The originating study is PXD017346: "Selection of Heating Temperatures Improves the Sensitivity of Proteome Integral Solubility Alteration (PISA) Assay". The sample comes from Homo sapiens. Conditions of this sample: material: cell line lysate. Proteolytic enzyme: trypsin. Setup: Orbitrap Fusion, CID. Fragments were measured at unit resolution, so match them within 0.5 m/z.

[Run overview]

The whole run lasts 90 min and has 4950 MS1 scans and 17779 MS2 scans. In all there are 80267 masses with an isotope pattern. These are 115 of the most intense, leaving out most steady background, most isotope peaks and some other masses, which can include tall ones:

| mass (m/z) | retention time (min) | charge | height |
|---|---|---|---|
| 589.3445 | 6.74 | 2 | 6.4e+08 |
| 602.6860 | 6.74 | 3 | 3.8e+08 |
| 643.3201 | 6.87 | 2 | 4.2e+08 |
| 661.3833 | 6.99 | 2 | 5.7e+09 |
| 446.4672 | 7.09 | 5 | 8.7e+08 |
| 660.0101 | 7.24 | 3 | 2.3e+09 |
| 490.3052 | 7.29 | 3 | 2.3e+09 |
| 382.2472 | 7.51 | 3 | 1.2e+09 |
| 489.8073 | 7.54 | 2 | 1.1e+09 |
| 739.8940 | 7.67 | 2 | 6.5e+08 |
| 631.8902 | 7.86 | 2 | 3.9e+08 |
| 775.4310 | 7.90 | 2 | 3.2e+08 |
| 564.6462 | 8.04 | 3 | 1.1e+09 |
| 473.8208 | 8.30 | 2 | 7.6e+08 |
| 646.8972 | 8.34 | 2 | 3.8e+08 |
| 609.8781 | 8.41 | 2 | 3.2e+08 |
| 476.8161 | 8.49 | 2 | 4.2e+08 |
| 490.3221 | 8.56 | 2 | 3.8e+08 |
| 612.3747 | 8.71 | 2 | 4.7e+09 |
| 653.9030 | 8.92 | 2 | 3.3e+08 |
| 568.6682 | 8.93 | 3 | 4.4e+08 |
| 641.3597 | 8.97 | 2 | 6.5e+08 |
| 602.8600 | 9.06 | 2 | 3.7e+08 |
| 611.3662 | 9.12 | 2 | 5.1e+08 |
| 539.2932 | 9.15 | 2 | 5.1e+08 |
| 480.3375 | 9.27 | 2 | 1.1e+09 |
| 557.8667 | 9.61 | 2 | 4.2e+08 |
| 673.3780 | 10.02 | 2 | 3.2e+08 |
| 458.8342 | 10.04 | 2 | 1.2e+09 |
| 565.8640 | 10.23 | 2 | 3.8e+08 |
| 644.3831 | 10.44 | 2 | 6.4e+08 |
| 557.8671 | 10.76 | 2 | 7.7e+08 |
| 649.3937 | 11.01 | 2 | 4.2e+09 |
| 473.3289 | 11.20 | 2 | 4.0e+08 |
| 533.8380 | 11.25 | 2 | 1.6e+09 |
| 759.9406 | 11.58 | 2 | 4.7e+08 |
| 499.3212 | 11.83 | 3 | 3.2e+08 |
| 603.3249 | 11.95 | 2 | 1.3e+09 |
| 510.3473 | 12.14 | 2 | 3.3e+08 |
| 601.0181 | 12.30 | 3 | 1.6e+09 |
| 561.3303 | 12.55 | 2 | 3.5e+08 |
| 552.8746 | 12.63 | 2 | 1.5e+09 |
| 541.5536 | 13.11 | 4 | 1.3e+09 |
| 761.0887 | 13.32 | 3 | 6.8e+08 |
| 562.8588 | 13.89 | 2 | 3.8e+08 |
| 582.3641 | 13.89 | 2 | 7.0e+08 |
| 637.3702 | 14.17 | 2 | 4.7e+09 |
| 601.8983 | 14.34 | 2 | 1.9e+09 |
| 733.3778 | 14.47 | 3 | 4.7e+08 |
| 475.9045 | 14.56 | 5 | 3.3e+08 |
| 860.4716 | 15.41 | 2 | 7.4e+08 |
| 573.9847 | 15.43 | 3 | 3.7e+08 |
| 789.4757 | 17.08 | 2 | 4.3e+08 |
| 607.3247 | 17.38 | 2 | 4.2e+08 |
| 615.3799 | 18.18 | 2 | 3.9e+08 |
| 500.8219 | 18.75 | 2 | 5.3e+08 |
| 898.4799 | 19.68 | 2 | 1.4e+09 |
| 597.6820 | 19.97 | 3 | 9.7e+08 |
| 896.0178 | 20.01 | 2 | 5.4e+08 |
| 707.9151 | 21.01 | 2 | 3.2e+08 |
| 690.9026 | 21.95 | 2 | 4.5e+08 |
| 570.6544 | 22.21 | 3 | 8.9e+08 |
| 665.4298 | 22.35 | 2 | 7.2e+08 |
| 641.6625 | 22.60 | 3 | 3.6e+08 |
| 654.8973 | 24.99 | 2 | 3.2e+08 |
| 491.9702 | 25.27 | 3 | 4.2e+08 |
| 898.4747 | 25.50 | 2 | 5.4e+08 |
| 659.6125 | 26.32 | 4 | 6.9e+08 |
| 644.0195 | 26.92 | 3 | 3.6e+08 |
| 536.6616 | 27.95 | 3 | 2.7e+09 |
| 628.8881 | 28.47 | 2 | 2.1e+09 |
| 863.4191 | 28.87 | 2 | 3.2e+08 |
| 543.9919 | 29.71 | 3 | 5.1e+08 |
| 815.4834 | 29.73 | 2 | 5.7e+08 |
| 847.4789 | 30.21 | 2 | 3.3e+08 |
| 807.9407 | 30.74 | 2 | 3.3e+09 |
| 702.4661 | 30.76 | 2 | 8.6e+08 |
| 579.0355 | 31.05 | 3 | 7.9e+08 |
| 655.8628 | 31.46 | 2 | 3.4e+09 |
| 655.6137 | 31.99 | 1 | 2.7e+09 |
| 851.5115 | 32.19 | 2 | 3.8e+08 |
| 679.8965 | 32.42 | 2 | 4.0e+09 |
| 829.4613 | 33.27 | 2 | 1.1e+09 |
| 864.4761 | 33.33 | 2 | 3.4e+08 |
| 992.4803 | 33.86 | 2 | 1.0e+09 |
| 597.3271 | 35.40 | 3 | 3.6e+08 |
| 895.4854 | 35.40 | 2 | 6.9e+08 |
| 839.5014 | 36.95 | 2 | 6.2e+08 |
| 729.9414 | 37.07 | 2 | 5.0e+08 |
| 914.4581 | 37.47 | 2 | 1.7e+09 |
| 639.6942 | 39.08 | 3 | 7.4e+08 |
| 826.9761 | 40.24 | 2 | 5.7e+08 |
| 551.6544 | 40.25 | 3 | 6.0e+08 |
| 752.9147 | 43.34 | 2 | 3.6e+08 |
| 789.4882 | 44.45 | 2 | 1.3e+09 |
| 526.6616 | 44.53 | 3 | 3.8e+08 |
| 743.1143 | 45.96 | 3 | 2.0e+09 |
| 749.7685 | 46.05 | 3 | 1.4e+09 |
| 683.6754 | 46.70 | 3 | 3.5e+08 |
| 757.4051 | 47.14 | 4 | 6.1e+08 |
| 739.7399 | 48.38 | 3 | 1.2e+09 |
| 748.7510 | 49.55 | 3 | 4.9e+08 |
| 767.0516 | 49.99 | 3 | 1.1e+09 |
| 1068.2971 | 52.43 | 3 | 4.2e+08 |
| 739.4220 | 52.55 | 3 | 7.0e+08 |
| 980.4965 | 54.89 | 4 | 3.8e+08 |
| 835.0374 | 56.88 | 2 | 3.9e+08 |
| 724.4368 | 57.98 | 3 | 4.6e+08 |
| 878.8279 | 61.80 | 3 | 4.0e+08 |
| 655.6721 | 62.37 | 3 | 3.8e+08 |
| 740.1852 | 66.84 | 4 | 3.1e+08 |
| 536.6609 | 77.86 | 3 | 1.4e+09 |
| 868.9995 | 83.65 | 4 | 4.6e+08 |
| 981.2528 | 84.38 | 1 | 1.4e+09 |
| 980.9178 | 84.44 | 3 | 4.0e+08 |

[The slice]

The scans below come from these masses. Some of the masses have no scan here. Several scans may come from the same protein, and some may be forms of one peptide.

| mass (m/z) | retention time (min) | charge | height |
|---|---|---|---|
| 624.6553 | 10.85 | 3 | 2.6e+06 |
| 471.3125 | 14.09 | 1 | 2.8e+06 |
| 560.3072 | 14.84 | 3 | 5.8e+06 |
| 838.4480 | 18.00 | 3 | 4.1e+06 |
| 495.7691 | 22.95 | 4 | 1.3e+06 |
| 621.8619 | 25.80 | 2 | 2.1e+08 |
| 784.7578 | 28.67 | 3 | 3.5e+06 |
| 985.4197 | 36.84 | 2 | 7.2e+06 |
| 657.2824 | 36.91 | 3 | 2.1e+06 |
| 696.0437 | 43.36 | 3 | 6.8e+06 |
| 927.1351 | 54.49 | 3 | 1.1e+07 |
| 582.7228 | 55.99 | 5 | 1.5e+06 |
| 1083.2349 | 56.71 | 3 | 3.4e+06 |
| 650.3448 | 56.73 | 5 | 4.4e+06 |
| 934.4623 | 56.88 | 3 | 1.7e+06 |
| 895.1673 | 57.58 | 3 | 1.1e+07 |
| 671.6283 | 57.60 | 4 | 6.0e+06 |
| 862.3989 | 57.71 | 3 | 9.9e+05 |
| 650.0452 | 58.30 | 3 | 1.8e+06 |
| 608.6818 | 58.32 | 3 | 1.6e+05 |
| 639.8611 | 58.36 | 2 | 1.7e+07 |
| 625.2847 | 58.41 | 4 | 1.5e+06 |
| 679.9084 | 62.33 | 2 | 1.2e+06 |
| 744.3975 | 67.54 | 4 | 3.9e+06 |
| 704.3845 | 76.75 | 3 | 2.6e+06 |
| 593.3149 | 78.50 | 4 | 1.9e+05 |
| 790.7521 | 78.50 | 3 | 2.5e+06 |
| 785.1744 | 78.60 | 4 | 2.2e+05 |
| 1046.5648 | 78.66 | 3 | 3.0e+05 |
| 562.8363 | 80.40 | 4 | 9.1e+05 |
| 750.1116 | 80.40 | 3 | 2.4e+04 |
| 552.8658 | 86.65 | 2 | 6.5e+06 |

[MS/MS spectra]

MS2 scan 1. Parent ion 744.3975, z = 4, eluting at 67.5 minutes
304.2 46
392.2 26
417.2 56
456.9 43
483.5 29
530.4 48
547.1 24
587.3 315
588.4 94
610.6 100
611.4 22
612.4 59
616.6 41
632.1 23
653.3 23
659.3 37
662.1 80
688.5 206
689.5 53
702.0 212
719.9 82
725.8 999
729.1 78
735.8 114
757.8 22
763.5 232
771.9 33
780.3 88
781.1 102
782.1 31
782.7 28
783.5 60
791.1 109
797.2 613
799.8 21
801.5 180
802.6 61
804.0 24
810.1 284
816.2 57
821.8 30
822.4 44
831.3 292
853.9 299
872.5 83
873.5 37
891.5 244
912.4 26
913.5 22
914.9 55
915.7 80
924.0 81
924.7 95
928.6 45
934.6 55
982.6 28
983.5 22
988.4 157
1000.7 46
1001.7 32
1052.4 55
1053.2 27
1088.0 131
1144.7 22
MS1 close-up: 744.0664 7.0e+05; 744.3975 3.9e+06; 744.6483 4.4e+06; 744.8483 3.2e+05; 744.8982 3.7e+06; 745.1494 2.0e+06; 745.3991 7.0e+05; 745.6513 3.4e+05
What it could be:
1. (+229.16)-IINTEQYMHSLTWQQALTGLLER: almost certain, 99%
Source protein: 5'-nucleotidase domain-containing protein 2 (NT5DC2, Q9H857)
Fragment ions: y18+++ (725.8), y5+ (587.3), b12++ (831.3), y6+ (688.5), y7+ (801.5), b14++ (988.4), y18++ or b16++ (1088.0), y5+ 13C (588.4), b11++ (780.3), y8+ (872.5), b13++ (924.0), y7+ 13C (802.6), y3+ (417.2), y6+ 13C (689.5), y4+ (530.4), y9+ (1000.7), y2+ (304.2), b6+ (928.6), y8+ 13C (873.5), y9+ 13C (1001.7), y9-H2O+ (982.6)

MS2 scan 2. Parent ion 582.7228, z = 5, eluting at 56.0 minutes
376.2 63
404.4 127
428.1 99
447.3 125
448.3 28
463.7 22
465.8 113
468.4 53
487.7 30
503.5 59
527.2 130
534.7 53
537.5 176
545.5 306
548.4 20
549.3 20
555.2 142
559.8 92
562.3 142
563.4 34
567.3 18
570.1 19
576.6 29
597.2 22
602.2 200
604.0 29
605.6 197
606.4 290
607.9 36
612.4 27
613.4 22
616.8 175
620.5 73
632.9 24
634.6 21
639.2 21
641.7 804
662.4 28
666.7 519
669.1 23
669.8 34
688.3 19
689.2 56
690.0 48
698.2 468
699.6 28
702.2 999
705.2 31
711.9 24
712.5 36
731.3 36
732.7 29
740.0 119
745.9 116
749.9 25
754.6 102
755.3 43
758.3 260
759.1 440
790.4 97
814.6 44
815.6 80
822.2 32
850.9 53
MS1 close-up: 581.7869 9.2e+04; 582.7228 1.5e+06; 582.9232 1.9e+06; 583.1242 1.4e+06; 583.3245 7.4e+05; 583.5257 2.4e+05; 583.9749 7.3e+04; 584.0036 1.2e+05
What it could be:
1. (+229.16)-K(+229.16)EEEDLEALIAHFQTLDAK(+229.16), carrying a sodium ion in place of a proton (+21.982 Da) at an undetermined site: highly likely, 90%
Source protein: Kelch domain-containing protein 4 (KLHDC4, Q8TBB5)
Fragment ions: b8++ (702.2), y9++ (641.7), b7++ (666.7), y10++ (698.2), b5++ (545.5), y7++ (537.5), y12+++ (527.2), y2+ (447.3), y10+++ (465.8), y11++ (754.6), y9+++ (428.1), y12++ (790.4), y1+ (376.2), y2+ 13C (448.3)

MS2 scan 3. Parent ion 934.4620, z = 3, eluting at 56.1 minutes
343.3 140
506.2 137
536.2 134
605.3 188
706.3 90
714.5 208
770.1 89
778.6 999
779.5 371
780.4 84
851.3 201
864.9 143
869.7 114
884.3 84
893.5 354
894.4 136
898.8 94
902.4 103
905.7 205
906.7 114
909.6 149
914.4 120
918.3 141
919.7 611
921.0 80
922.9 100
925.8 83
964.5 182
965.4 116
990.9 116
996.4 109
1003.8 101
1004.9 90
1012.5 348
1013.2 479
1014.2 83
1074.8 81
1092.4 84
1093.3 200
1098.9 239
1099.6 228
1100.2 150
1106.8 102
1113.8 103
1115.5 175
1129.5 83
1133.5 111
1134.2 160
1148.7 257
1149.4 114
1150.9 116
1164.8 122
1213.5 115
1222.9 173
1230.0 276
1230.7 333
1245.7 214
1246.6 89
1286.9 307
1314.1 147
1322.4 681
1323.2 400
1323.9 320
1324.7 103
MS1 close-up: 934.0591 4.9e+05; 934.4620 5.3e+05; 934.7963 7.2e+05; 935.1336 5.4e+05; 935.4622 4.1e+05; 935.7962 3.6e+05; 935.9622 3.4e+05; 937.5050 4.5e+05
What it could be:
1. (+229.16)-LYVTYFGGDEAAGLEADLEC(+57.02)K(+229.16) + a sodium ion in place of a proton (+21.982 Da) (site open): highly likely, 90%
Source protein: Alanine--tRNA ligase, cytoplasmic (AARS1, P49588)
Fragment ions: b15++ (919.7), y5+ (893.5), b17++ (1012.5), y20++ (1230.0), y19++ (1148.7), y18++ (1098.9), b9+ (1245.7), y11++ or b11-H2O++ (714.5), b3+ (605.3), y6+ (964.5), y7+ (1115.5), y14++ (864.9), b1+ (343.3), y5+ 13C (894.4), y6+ 13C (965.4), b20++ (1213.5), b19++ (1133.5), b9+ 13C (1246.6)

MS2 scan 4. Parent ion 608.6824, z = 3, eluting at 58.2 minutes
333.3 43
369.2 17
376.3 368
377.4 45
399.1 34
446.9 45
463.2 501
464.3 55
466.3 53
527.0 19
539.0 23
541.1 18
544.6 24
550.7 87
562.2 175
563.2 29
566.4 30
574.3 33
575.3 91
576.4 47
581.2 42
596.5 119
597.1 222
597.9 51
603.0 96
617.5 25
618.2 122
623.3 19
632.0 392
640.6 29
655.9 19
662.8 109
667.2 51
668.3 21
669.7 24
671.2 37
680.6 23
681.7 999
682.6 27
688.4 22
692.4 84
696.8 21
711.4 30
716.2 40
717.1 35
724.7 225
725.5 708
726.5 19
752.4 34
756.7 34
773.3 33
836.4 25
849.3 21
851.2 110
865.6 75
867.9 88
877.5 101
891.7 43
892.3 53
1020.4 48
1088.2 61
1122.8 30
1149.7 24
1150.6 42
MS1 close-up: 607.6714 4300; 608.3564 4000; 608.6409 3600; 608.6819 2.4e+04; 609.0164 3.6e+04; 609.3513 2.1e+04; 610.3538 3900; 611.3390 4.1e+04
What it could be:
1. (+229.16)-DLTFWQELVSK(+229.16): almost certain, 99%
Source protein: Cyclin-G1 (CCNG1, P51959)
Fragment ions: b9++ (681.7), y2+ (463.2), b8++ (632.0), y1+ (376.3), b10++ (724.7), y3+ (562.2), parent-H2O+++ (603.0), b7++ (575.3), y7-H2O++ (550.7), y2+ 13C (464.3), b5+ (892.3), b6+ (1020.4), y1+ 13C (377.4), y3+ 13C (563.2), b7+ (1149.7), b4-H2O+ (688.4)

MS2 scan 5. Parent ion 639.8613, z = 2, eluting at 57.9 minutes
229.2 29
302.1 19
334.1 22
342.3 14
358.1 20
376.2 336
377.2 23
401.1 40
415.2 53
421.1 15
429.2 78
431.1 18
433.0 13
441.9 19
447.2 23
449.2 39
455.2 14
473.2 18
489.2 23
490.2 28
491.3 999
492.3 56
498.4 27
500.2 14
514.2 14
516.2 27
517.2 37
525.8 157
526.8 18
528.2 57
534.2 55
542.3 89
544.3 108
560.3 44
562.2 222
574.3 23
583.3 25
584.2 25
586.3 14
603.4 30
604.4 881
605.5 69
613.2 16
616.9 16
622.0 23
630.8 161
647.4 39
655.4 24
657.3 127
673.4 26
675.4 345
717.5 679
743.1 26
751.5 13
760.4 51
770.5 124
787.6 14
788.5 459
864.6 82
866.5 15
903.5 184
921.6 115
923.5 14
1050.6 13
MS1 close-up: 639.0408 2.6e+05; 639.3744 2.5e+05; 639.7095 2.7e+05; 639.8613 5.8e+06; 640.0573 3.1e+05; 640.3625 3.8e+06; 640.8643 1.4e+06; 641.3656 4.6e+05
What it could be:
1. (+229.16)-AGMEGLDK(+229.16): highly likely, 90%
Source protein: DNA polymerase kappa (POLK, Q9UBT6)
Fragment ions: y2+ (491.3), y3+ (604.4), b6+ (788.5), b5+ (675.4), y1+ (376.2), b7+ (903.5), parent-H2O++ (630.8), b5-H2O+ (657.3), b6-H2O+ (770.5), y6+ (921.6), y3+ 13C (605.5), y2+ 13C (492.3), a5+ (647.4), y1+ 13C (377.2), b3+ (489.2)

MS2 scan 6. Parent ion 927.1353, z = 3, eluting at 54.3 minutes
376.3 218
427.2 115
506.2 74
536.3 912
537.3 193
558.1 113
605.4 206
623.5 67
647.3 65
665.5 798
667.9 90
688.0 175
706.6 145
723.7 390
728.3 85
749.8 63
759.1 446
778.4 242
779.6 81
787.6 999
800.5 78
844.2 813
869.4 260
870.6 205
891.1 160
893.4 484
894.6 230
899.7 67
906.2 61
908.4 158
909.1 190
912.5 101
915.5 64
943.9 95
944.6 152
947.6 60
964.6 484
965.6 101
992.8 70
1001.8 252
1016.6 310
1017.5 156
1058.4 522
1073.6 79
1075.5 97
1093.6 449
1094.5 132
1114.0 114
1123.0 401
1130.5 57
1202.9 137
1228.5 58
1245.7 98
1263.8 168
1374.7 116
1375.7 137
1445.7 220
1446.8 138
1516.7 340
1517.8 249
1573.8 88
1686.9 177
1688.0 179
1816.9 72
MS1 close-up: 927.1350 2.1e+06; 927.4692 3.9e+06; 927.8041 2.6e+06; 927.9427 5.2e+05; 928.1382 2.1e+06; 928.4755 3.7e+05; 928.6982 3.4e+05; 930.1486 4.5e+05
Compared with scan 3, the neutral mass is about 21.98 Da lighter. Shared peaks include scan 3's b3+, b9+, y5+ and y6+. Shifted by that mass, divided by the ion's charge: scan 3's b15++ to 908.4, b17++ to 1001.8, b19++ to 1123.0, b20++ to 1202.9, y7+ to 1093.6.
What it could be:
1. (+229.16)-LYVTYFGGDEAAGLEADLEC(+57.02)K(+229.16): almost certain, 99%
Source protein: Alanine--tRNA ligase, cytoplasmic (AARS1, P49588)
Fragment ions: b13++ (787.6), y2+ (536.3), b14++ (844.2), y3+ (665.5), b18++ (1058.4), y5+ (893.4), y6+ (964.6), y7+ (1093.6), b12++ (759.1), b19++ (1123.0), b11++ (723.7), b12+ (1516.7), b6+ (1016.6), b5+ (869.4), b17++ (1001.8), b12+ 13C (1517.8), y4+ (778.4), y5+ 13C (894.6), b11+ (1445.7), y1+ (376.3), b3+ (605.4), y2+ 13C (537.3), b14+ 13C (1688.0), b14+ (1686.9), b10++ (688.0), y9+ (1263.8), b15++ (908.4), b6+ 13C (1017.5), b11+ 13C (1446.8), b20++ (1202.9), y7+ 13C (1094.5), b10+ (1374.7), b19-H2O++ or b19-NH3++ (1114.0), y6+ 13C (965.6), b9+ (1245.7), y7-H2O+ (1075.5), b16++ (943.9), y10++ (667.9), b13+ (1573.8), y4+ 13C (779.6), b7+ (1073.6), b2+ (506.2), b15-H2O++ (899.7), y3-H2O+ (647.3), b12-H2O++ (749.8), b8+ (1130.5)

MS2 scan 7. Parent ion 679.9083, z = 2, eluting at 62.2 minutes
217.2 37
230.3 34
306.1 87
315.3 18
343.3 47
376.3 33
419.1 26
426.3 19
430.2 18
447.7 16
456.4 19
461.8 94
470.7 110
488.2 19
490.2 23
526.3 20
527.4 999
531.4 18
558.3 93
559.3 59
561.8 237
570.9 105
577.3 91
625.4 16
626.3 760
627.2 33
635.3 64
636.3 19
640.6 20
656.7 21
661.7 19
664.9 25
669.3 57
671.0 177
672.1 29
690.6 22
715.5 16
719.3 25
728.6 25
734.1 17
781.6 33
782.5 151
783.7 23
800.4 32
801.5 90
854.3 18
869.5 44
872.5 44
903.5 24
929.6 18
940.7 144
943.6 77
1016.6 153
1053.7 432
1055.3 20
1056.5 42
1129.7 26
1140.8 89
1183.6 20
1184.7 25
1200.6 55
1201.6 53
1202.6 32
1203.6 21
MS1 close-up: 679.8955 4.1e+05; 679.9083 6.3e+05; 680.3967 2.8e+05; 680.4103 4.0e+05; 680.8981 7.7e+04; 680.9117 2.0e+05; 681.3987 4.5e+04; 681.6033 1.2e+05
What it could be:
1. (+229.16)-ILGGVISAISEA: almost certain, 99%
Source protein: Calpain small subunit 1 (CAPNS1, P04632)
Fragment ions: b9+ (1053.7), parent-H2O++ (671.0), y11+ (1016.6), b6+ (782.5), b8+ (940.7), y6+ (577.3), b10+ (1140.8), y3+ (306.1), b5+ (669.3), b1+ (343.3), b7+ (869.5), y4+ (419.1), y10+ (903.5), y5+ (490.2)

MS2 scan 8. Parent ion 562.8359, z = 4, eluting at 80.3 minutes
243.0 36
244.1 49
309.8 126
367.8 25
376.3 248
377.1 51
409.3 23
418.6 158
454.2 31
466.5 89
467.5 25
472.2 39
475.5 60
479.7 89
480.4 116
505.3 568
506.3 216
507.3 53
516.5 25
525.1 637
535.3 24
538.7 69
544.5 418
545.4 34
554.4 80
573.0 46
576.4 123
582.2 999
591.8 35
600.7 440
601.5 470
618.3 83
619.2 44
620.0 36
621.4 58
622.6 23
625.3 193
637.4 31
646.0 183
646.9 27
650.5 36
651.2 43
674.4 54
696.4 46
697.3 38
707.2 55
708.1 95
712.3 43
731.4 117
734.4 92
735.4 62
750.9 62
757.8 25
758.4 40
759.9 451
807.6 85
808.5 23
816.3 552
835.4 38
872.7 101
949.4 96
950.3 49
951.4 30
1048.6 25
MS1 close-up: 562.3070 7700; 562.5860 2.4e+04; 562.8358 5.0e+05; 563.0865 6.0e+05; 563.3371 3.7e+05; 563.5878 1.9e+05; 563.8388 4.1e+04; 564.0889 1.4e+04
What it could be:
1. (+229.16)-IYDITNVLEGIGLIEK(+229.16): almost certain, 99%
Source protein: Transcription factor E2F4 (E2F4, Q16254)
Fragment ions: y2+ (505.3), b13++ (816.3), b12++ (759.9), y9++ (600.7), y8++ (544.5), y1+ (376.3), b9++ (646.0), y3++ (309.8), y4+ (731.4), b14++ (872.7), b6+ (949.4), b4+ (734.4), y7++ (479.7), y3+ (618.3), b3+ (621.4), b10++ (674.4), y1+ 13C (377.1), b6+ 13C (950.3), y3+ 13C (619.2), b5+ (835.4), y10++ (650.5), b7+ (1048.6), b3+ 13C (622.6)

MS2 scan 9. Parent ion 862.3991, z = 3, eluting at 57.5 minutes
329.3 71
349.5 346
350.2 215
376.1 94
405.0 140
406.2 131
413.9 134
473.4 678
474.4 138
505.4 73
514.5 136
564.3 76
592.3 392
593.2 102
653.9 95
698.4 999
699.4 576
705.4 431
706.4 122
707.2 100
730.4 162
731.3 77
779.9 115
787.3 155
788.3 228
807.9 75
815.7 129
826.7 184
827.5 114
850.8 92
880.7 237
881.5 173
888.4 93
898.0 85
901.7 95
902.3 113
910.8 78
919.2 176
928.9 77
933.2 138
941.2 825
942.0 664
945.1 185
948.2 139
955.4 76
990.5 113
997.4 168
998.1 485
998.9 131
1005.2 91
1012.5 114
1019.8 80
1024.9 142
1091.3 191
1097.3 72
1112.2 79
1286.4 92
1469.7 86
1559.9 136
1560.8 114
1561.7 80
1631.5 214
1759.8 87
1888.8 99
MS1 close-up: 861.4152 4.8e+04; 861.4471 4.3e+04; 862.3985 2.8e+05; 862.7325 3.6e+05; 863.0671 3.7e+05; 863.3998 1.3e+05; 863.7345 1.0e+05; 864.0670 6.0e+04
What it could be:
1. (+42.01)-SEFWLC(+57.02)FNC(+57.02)C(+57.02)IAEQPQPK(+229.16): almost certain, 99%
Source protein: CDC42 small effector protein 2 (CDC42SE2, Q9NRR3)
Fragment ions: y4+ (698.4), y13++ (941.2), y2+ (473.4), y4+ 13C (699.4), b5+ (705.4), b4+ (592.3), b13++ (880.7), y5+ (826.7), y14++ (997.4), y10++ (730.4), y11++ (787.3), y2+ 13C (474.4), y5++ (413.9), b12++ (815.7), b5+ 13C (706.4), b7+ (1012.5), y5+ 13C (827.5), b4+ 13C (593.2), b9+ (1286.4), b13+ (1759.8), a4+ (564.3), y6+ (955.4)

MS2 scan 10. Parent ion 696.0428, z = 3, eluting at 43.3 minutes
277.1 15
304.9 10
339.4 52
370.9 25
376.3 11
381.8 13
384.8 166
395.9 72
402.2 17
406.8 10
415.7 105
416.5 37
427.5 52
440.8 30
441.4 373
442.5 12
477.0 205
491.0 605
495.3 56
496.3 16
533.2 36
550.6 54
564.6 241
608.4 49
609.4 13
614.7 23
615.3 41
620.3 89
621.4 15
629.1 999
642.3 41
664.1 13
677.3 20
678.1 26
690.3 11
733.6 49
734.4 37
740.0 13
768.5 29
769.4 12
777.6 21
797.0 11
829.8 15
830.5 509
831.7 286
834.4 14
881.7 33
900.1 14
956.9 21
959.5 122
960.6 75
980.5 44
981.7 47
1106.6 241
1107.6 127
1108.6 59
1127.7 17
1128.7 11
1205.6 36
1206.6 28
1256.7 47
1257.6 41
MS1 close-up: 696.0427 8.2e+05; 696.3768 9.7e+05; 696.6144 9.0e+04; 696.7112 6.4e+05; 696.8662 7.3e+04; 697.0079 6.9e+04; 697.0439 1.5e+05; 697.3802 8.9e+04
What it could be:
1. (+229.16)-QHLC(+57.02)LVFEPLSMNLR: almost certain, 99%
Source protein: Serine/threonine-protein kinase PRP4 homolog (PRP4K, Q13523)
Fragment ions: b8++ (629.1), b6++ (491.0), y7+ (830.5), b5++ (441.4), y9+ (1106.6), b7++ (564.6), b4++ (384.8), y9+ 13C (1107.6), y8+ (959.5), y7++ (415.7), y5+ (620.3), y8+ 13C (960.6), b2+ (495.3), b3+ (608.4), y6+ (733.6), b8+ (1256.7), b6+ (980.5), b8+ 13C (1257.6), y10+ (1205.6), y4+ (533.2), b4+ (768.5), y10+ 13C (1206.6), b11++ (777.6), b9++ (677.3), b7+ (1127.7), b2+ 13C (496.3), y5+ 13C (621.4), b3+ 13C (609.4), b4+ 13C (769.4), b7+ 13C (1128.7)

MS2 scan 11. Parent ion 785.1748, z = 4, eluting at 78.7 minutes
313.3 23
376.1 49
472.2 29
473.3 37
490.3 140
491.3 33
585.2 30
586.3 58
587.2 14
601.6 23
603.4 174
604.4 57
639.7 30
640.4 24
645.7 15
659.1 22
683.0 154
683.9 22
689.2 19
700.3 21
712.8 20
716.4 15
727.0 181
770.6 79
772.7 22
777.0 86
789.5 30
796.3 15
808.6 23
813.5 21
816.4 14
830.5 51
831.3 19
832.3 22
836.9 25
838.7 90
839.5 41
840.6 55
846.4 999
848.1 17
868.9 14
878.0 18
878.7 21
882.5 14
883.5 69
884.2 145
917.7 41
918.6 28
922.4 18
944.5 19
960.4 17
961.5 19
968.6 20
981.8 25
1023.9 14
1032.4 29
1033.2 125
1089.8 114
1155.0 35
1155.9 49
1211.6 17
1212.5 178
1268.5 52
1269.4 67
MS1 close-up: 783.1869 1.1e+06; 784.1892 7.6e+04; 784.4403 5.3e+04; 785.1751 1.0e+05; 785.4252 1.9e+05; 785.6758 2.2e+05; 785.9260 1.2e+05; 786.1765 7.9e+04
What it could be:
1. (+229.16)-RLFAQLAGDDMEVSATELMNILNK(+229.16): almost certain, 99%
Source protein: Calpain small subunit 1 (CAPNS1, P04632)
Fragment ions: y13++ (846.4), y3+ (603.4), y2+ (490.3), b13++ (838.7), y3-NH3+ (586.3), y3+ 13C (604.4), y5+ (830.5), y1+ (376.1), b15++ (917.7), y2-NH3+ (473.3), y2+ 13C (491.3), b17++ (1032.4), y5-NH3+ (813.5), b4-NH3+ (700.3), y3-NH3+ 13C (587.2)

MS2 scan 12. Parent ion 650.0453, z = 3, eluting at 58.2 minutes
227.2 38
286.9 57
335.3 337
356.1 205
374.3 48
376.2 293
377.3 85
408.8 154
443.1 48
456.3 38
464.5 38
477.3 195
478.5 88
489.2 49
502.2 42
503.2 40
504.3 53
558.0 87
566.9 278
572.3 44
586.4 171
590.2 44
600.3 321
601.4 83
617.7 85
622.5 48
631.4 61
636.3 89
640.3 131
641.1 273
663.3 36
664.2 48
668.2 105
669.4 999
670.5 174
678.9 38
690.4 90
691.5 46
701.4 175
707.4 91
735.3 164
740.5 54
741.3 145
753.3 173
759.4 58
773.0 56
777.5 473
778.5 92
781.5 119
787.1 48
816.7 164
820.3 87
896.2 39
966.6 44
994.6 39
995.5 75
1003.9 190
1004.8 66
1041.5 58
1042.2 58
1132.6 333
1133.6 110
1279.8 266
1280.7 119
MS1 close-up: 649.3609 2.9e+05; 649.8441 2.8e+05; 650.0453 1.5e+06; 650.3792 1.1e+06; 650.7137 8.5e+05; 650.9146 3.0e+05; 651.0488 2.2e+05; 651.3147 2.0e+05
What it could be:
1. (+229.16)-LLSFSPEEFPT(-18.01)LK(+229.16): highly likely, 85%
Source protein: Protein PRRC2B (PRRC2B, Q5JSZ5)
Fragment ions: y4+ (669.4), b5+ (777.5), y4++ (335.3), b8+ (1132.6), y1+ (376.2), b8++ (566.9), b9+ (1279.8), y4+ 13C (670.5), y8++ (586.4), y5+ (816.7), y5++ (408.8), b9++ (640.3), b9+ 13C (1280.7), b8+ 13C (1133.6), b5+ 13C (778.5), b4+ (690.4), b8-H2O++ (558.0), y1+ 13C (377.3), b9-H2O++ (631.4), b5-H2O+ (759.4), y3++ (286.9), y2+ (489.2), b12++ (787.1), b4+ 13C (691.5), y3+ (572.3), b2+ (456.3), y6-H2O++ (464.5)

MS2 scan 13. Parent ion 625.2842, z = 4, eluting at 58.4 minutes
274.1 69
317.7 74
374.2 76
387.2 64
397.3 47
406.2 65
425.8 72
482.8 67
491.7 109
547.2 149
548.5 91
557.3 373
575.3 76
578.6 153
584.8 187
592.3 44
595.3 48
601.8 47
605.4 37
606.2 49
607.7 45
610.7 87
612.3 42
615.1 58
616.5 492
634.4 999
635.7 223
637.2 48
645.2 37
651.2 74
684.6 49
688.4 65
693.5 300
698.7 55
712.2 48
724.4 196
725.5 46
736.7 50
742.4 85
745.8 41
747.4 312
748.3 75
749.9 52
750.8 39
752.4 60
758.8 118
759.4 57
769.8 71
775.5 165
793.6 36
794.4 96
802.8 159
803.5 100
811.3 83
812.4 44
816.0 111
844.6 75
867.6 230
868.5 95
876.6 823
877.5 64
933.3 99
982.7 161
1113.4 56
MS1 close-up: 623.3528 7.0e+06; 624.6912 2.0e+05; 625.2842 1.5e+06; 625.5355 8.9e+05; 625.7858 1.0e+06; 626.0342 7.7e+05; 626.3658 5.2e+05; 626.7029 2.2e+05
What it could be:
1. (+229.16)-YSDESGNMDFDNFISC(+57.02)LVR: almost certain, 99%
Source protein: Calpain small subunit 1 (CAPNS1, P04632)
Fragment ions: y5+ (634.4), b13++ (876.6), y5-H2O+ (616.5), b8++ (557.3), y6+ (747.4), y11++ (693.5), b13-H2O++ (867.6), b4+ (724.4), b7+ (982.7), b12++ (802.8), y4+ (547.2), y12++ (758.8), y13++ (816.0), b14++ (933.3), b5+ (811.3), y6+ 13C (748.3), y14++ (844.6), b10++ (688.4), y3+ (387.2), b3+ (595.3), b4+ 13C (725.5), b5+ 13C (812.4), b11++ (745.8)

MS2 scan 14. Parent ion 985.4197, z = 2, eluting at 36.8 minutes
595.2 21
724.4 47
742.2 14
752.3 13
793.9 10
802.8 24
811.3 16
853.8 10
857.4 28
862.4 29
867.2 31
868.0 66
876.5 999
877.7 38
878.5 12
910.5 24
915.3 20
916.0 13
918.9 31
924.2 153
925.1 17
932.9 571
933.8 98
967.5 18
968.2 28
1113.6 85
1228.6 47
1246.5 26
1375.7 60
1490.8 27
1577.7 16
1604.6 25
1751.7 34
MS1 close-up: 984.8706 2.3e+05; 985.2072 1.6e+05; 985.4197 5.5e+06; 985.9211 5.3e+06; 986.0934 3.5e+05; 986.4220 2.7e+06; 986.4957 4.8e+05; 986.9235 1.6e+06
What it could be:
1. (+229.16)-YSDESGNMDFDNFIS: highly likely, 90%
Source protein: Calpain small subunit 1 (CAPNS1, P04632)
Fragment ions: b8+ (1113.6), b13+ (1751.7), y7+ (857.4), y11+ (1246.5), b12+ (1604.6), b5+ (811.3)

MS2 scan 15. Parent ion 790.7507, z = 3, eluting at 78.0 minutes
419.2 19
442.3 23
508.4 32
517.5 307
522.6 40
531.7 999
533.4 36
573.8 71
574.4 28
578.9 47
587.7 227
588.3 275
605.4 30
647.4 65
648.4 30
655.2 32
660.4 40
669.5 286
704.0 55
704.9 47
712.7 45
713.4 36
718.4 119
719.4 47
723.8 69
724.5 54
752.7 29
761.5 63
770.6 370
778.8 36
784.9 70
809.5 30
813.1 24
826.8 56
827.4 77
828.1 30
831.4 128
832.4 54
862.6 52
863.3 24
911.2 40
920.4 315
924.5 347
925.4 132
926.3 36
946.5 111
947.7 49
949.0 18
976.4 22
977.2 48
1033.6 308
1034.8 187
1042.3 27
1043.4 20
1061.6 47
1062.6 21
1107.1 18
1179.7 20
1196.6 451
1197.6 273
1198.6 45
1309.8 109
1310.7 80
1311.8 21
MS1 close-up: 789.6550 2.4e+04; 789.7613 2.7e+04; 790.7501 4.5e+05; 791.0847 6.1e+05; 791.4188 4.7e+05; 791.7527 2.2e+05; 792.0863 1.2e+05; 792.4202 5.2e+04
What it could be:
1. (+229.16)-VLYFGDHLYSDLADLMLR: almost certain, 99%
Source protein: 5'-nucleotidase domain-containing protein 2 (NT5DC2, Q9H857)
Fragment ions: b7++ (531.7), y10+ (1196.6), b11++ (770.6), b6+ (924.5), b14++ (920.4), y9+ (1033.6), y9++ (517.5), b9++ (669.5), y10+ 13C (1197.6), b8++ (587.7), b6+ 13C (925.4), y7+ (831.4), y6+ (718.4), y8+ (946.5), y11+ (1309.8), y11+ 13C (1310.7), y12++ (723.8), y5+ (647.4), y7+ 13C (832.4), b13++ (862.6), y8+ 13C (947.7), y6+ 13C (719.4), b7+ (1061.6), b3+ (605.4), y5+ 13C (648.4), b5+ (809.5), b16++ (1042.3), b2+ (442.3), b7+ 13C (1062.6), y3+ (419.2)

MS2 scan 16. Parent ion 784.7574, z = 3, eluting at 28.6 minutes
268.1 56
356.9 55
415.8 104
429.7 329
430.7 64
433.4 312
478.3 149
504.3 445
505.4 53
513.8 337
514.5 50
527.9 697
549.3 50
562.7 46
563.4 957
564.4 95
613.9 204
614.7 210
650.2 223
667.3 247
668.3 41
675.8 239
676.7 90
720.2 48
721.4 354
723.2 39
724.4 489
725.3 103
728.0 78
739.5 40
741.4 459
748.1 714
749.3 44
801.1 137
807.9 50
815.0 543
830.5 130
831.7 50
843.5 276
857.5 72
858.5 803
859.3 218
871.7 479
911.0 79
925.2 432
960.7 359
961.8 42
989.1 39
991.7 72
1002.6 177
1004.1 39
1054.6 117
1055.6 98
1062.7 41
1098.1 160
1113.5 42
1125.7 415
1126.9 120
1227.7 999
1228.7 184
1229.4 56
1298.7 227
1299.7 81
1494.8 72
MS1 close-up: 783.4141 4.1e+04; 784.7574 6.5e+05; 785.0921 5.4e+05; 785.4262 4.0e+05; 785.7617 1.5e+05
What it could be:
1. (+229.16)-YGLSAHPVAPQMFGYAGK(+229.16): almost certain, 99%
Source protein: Sterol carrier protein 2 (SCP2, P22307)
Fragment ions: y9+ (1227.7), b3+ or b9++ (563.4), b6+ (858.5), y12++ (748.1), b8++ (527.9), b13++ (815.0), y5+ (724.4), y6+ (871.7), b12++ (741.4), y3+ (504.3), b15++ (925.2), b9+ (1125.7), b16++ (960.7), b5+ (721.4), b6++ (429.7), y2+ (433.4), b14++ (843.5), y4+ (667.3), b11++ (675.8), y10+ (1298.7), y10++ or b4+ (650.2), b6+ 13C (859.3), y9++ (614.7), y9+ 13C (1228.7), y7+ (1002.6), b7++ (478.3), a6+ (830.5), b9+ 13C (1126.9), b8+ (1054.6), y5+ 13C (725.3), b8+ 13C (1055.6), y10+ 13C (1299.7), y12+ (1494.8), y3+ 13C (505.4), y8-NH3+ (1113.5), y4+ 13C (668.3), b17++ (989.1)

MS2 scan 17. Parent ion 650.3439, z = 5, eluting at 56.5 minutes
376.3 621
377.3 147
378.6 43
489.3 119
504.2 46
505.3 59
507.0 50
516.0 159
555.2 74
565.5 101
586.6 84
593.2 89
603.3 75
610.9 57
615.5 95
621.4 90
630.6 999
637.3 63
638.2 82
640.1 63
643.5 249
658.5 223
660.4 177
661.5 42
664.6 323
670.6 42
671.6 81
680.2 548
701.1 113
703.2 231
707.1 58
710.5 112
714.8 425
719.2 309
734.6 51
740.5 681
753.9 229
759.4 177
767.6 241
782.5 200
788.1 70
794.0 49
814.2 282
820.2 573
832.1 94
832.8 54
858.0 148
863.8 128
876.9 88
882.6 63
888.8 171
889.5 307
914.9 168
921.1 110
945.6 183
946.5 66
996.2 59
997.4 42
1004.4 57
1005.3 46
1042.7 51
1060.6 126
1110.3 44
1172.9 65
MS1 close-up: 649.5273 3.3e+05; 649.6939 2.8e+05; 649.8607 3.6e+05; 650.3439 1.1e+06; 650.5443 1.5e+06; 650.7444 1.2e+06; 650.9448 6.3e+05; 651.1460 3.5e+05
What it could be:
1. (+229.16)-ITNDAREDEMEENLTQVGSILGNLK(+229.16): almost certain, 99%
Source protein: Synaptosomal-associated protein 23 (SNAP23, O00161)
Fragment ions: y1+ (376.3), y11++ (680.2), y4-NH3+ (643.5), b11++ (767.6), b10++ (703.2), b14++ (945.6), y4+ (660.4), b13++ (888.8), y14++ (858.0), y1+ 13C (377.3), y2+ (489.3), y9++ (565.5), b12++ (832.1), y3+ (603.3), b6-H2O+ (882.6), b9++ (637.3), b15++ (996.2), y18++ (1110.3), y4+ 13C (661.5)

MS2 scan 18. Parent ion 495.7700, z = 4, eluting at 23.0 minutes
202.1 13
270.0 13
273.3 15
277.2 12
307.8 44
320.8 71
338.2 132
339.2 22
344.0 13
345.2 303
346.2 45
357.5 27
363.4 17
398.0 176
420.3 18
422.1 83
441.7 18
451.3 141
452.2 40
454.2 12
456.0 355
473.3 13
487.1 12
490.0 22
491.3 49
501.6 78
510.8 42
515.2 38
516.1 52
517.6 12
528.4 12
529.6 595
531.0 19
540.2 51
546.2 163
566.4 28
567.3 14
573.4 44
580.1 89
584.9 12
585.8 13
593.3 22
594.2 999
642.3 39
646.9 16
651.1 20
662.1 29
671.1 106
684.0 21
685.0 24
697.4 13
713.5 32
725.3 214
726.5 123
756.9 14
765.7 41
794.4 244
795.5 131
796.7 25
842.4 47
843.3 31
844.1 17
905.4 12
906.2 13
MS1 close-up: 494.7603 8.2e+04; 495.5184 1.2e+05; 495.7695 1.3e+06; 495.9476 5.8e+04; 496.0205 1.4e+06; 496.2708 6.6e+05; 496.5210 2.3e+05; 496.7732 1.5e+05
What it could be:
1. (+229.16)-DIRPGAAFEPT(-18.01)YIYR: highly likely, 85%
Source protein: Ubiquitin carboxyl-terminal hydrolase 10 (USP10, Q14694)
Fragment ions: b9++ (594.2), b8++ (529.6), b7++ (456.0), b1+ (345.2), y6+ (794.4), y6++ (398.0), y14+++ (546.2), y3+ (451.3), y2+ (338.2), y6+ 13C (795.5), y3+ 13C (452.2), b10++ (642.3)

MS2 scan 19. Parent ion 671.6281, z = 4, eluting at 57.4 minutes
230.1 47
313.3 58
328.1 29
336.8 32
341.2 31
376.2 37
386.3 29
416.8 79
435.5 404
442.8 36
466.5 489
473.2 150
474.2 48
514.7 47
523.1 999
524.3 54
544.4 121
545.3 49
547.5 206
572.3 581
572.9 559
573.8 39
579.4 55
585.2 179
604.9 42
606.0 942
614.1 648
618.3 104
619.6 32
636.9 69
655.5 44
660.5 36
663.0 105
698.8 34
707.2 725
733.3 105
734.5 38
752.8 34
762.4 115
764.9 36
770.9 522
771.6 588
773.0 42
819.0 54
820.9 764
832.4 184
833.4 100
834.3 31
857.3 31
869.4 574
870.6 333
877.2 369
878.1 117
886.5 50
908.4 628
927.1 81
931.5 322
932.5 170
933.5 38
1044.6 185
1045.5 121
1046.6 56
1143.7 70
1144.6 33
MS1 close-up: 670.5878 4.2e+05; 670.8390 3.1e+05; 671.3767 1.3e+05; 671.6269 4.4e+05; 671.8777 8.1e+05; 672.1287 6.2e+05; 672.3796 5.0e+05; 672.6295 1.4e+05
What it could be:
1. (+229.16)-QLFDVVIVQADK(+229.16)PSFFTDR: almost certain, 99%
Source protein: 5'-nucleotidase domain-containing protein 2 (NT5DC2, Q9H857)
Fragment ions: y12++ (820.9), y10++ (707.2), y8++ (614.1), b12++ (908.4), y7+ (869.4), y11++ (770.9), y7++ (435.5), y13++ (877.2), b6+ (931.5), y12+++ (547.5), b7+ (1044.6), b5+ (832.4), y13+++ (585.2), b6+ 13C (932.5), b7+ 13C (1045.5), b4+ (733.3), b10-H2O++ or y9-NH3++ (663.0), b3+ (618.3), b5+ 13C (833.4), b8+ (1143.7), b4+ 13C (734.5), b8+ 13C (1144.6)

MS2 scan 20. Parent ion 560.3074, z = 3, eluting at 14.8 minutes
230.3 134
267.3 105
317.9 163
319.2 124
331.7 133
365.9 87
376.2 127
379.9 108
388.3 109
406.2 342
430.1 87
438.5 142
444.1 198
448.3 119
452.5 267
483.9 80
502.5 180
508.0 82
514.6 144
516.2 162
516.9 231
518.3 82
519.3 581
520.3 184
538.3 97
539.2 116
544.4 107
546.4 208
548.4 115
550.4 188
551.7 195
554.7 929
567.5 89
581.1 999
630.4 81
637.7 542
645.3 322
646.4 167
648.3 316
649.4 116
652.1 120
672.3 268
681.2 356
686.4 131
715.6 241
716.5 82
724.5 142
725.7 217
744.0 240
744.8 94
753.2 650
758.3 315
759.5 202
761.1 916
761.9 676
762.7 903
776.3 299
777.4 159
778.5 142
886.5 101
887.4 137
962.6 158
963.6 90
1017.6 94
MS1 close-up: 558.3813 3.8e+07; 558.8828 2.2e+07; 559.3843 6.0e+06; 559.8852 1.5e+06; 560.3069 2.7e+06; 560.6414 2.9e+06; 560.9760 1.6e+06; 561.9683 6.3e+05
What it could be:
1. (+229.16)-FREIQQELSSGR: almost certain, 99%
Source protein: Protein SON (SON, P18583)
Fragment ions: b7++ (581.1), b11++ (753.2), y5+ (519.3), b8++ (637.7), b9++ (681.2), y4+ (406.2), b3-NH3+ (645.3), y6+ (648.3), y7+ (776.3), b5++ or y8++ (452.5), b10-H2O++ (715.6), b11-H2O++ (744.0), y5+ 13C (520.3), b3-NH3+ 13C (646.4), b6++ or b2-NH3+ (516.2), y7+ 13C (777.4), b10++ (724.5), b3++ (331.7), y11++ (652.1), y6+ 13C (649.4), b2++ (267.3), b5-NH3+ or y8-H2O+ (886.5), y9+ (1017.6)

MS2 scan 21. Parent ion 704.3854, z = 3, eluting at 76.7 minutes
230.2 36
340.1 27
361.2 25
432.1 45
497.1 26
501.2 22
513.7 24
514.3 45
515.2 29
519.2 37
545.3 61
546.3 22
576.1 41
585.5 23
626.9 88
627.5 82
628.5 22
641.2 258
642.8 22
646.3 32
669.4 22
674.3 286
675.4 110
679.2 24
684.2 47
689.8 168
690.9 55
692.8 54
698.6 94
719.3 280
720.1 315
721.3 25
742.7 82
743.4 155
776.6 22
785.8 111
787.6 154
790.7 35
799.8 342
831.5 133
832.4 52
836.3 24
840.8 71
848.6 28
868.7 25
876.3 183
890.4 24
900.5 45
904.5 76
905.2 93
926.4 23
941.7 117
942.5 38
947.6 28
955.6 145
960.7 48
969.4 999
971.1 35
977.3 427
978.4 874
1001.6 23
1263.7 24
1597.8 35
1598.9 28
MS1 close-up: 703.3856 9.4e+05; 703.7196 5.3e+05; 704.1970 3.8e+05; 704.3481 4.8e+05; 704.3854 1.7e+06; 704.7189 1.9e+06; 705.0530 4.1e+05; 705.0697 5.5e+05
What it could be:
1. (+229.16)-MALELLTQEFGIPIER, carrying a sodium ion in place of a proton (+21.982 Da) at an undetermined site: highly likely, 90%
Source protein: Alanine--tRNA ligase, cytoplasmic (AARS1, P49588)
Fragment ions: b15++ (969.4), b12++ (799.8), b4+ (674.3), y12++ (719.3), b9++ (641.2), y15++ (876.3), b5+ (787.6), y7+ (831.5), b4+ 13C (675.4), parent-H2O+++ (698.6), b11++ (742.7), y5+ (627.5), b14++ (904.5), y14++ (840.8), b3+ (545.3), y7+ 13C (832.4), y6+ (684.2), y4+ (514.3), b6+ (900.5), b2+ (432.1), b12+ (1597.8), a4+ (646.3), b12+ 13C (1598.9), b1+ (361.2), b9-NH3+ (1263.7), b7+ (1001.6), y5+ 13C (628.5), b3+ 13C (546.3)

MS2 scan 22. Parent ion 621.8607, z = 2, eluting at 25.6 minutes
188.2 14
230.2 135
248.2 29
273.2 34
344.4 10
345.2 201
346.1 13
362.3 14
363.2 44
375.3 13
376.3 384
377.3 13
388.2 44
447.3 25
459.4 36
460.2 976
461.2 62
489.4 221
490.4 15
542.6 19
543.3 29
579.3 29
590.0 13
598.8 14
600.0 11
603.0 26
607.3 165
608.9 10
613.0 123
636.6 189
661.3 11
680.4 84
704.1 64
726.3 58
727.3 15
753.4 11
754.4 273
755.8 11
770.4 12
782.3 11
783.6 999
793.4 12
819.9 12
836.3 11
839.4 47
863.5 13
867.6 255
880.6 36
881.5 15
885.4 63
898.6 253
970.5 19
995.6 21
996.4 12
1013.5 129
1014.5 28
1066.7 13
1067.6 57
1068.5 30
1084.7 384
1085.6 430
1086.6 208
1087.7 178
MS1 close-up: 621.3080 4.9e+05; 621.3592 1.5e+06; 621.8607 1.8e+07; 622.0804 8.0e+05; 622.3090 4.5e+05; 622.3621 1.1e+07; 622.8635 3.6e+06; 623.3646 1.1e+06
What it could be: none found

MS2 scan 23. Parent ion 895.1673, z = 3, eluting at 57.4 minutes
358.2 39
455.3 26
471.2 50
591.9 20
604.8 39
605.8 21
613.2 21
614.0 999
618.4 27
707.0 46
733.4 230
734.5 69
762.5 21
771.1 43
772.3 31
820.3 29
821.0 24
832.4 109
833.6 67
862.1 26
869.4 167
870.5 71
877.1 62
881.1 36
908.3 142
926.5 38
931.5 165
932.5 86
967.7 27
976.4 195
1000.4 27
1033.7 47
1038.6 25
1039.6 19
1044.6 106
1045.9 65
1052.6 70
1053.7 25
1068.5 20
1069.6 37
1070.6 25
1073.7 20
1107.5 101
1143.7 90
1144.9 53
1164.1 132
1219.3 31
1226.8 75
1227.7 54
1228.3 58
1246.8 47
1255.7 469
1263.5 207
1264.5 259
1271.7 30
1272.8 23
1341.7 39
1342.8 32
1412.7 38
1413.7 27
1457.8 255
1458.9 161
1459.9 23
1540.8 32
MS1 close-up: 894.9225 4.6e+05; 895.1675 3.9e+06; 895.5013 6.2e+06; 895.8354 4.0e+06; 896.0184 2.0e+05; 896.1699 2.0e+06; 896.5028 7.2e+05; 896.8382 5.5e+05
The same neutral mass as scan 19, in a different charge state and at about the same time. Recurring here: scan 19's b7+, b8+, b12++, y7+, y8++, y10++, y11++ and y13++.
What it could be:
1. (+229.16)-QLFDVVIVQADK(+229.16)PSFFTDR: almost certain, 99%
Source protein: 5'-nucleotidase domain-containing protein 2 (NT5DC2, Q9H857)
Fragment ions: y8++ (614.0), b18++ (1255.7), b11+ (1457.8), b4+ (733.4), y15++ (976.4), y7+ (869.4), b6+ (931.5), b11+ 13C (1458.9), b12++ (908.3), y18++ (1164.1), b5+ (832.4), b7+ (1044.6), y17++ (1107.5), b8+ (1143.7), b6+ 13C (932.5), y8+ (1226.8), y7+ 13C (870.5), b4+ 13C (734.5), y13++ (877.1), y8+ 13C (1227.7), b8+ 13C (1144.9), b2+ (471.2), y16++ (1033.7), y10++ (707.0), y11++ (771.1), y9+ (1341.7), b1+ (358.2), y14++ (926.5), y10+ (1412.7), y11+ (1540.8), b9+ (1271.7), b3+ (618.4), y10+ 13C (1413.7), b9+ 13C (1272.8), b15++ (1073.7)

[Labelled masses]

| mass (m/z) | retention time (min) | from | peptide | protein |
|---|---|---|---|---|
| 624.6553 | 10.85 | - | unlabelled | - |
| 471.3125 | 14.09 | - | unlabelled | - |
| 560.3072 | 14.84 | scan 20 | (+229.16)-FREIQQELSSGR | SON |
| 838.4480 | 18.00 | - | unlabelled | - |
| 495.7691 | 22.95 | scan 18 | (+229.16)-DIRPGAAFEPT(-18.01)YIYR | USP10 |
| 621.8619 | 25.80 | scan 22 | unlabelled | - |
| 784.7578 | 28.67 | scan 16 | (+229.16)-YGLSAHPVAPQMFGYAGK(+229.16) | SCP2 |
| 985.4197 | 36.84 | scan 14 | (+229.16)-YSDESGNMDFDNFIS | CAPNS1 |
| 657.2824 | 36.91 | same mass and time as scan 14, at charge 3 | (+229.16)-YSDESGNMDFDNFIS | CAPNS1 |
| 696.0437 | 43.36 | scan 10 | (+229.16)-QHLC(+57.02)LVFEPLSMNLR | PRP4K |
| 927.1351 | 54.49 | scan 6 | (+229.16)-LYVTYFGGDEAAGLEADLEC(+57.02)K(+229.16) | AARS1 |
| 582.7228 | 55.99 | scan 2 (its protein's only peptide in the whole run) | (+229.16)-K(+229.16)EEEDLEALIAHFQTLDAK(+229.16), carrying a sodium ion in place of a proton (+21.982 Da) at an undetermined site | KLHDC4 (rests on one peptide) |
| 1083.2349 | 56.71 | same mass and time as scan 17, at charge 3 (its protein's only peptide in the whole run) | (+229.16)-ITNDAREDEMEENLTQVGSILGNLK(+229.16) | SNAP23 (rests on one peptide) |
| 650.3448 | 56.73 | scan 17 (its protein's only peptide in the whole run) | (+229.16)-ITNDAREDEMEENLTQVGSILGNLK(+229.16) | SNAP23 (rests on one peptide) |
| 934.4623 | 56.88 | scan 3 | (+229.16)-LYVTYFGGDEAAGLEADLEC(+57.02)K(+229.16), carrying a sodium ion in place of a proton (+21.982 Da) at an undetermined site | AARS1 |
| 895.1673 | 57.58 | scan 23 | (+229.16)-QLFDVVIVQADK(+229.16)PSFFTDR | NT5DC2 |
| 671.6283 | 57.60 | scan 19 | (+229.16)-QLFDVVIVQADK(+229.16)PSFFTDR | NT5DC2 |
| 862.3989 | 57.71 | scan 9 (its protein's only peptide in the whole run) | (+42.01)-SEFWLC(+57.02)FNC(+57.02)C(+57.02)IAEQPQPK(+229.16) | CDC42SE2 (rests on one peptide) |
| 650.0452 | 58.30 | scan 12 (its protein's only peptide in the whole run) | (+229.16)-LLSFSPEEFPT(-18.01)LK(+229.16) | PRRC2B (rests on one peptide) |
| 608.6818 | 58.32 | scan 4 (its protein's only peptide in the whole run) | (+229.16)-DLTFWQELVSK(+229.16) | CCNG1 (rests on one peptide) |
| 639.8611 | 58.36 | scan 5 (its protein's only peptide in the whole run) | (+229.16)-AGMEGLDK(+229.16) | POLK (rests on one peptide) |
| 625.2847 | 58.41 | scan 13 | (+229.16)-YSDESGNMDFDNFISC(+57.02)LVR | CAPNS1 |
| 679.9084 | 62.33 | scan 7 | (+229.16)-ILGGVISAISEA | CAPNS1 |
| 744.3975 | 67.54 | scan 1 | (+229.16)-IINTEQYMHSLTWQQALTGLLER | NT5DC2 |
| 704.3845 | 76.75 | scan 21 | (+229.16)-MALELLTQEFGIPIER plus a sodium ion in place of a proton (+21.982 Da), site not determined | AARS1 |
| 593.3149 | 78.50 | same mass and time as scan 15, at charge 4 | (+229.16)-VLYFGDHLYSDLADLMLR | NT5DC2 |
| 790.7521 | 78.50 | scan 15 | (+229.16)-VLYFGDHLYSDLADLMLR | NT5DC2 |
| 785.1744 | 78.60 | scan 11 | (+229.16)-RLFAQLAGDDMEVSATELMNILNK(+229.16) | CAPNS1 |
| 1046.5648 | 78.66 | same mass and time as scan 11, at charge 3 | (+229.16)-RLFAQLAGDDMEVSATELMNILNK(+229.16) | CAPNS1 |
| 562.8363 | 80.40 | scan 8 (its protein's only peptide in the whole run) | (+229.16)-IYDITNVLEGIGLIEK(+229.16) | E2F4 (rests on one peptide) |
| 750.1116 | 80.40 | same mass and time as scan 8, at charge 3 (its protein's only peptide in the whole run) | (+229.16)-IYDITNVLEGIGLIEK(+229.16) | E2F4 (rests on one peptide) |
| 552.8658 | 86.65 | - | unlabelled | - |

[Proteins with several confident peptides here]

- Scans 1, 15, 19 and 23: 3 peptides of 5'-nucleotidase domain-containing protein 2 (NT5DC2, Q9H857). These scans cover residues 289-307, 353-370 and 388-410 of its 520 residues.
- Scans 3, 6 and 21: 2 peptides of Alanine--tRNA ligase, cytoplasmic (AARS1, P49588). These scans cover residues 117-153 of its 968 residues.
- Scans 7, 11, 13 and 14: 4 peptides of Calpain small subunit 1 (CAPNS1, P04632). These scans cover residues 61-72, 103-126 and 217-235 of its 268 residues.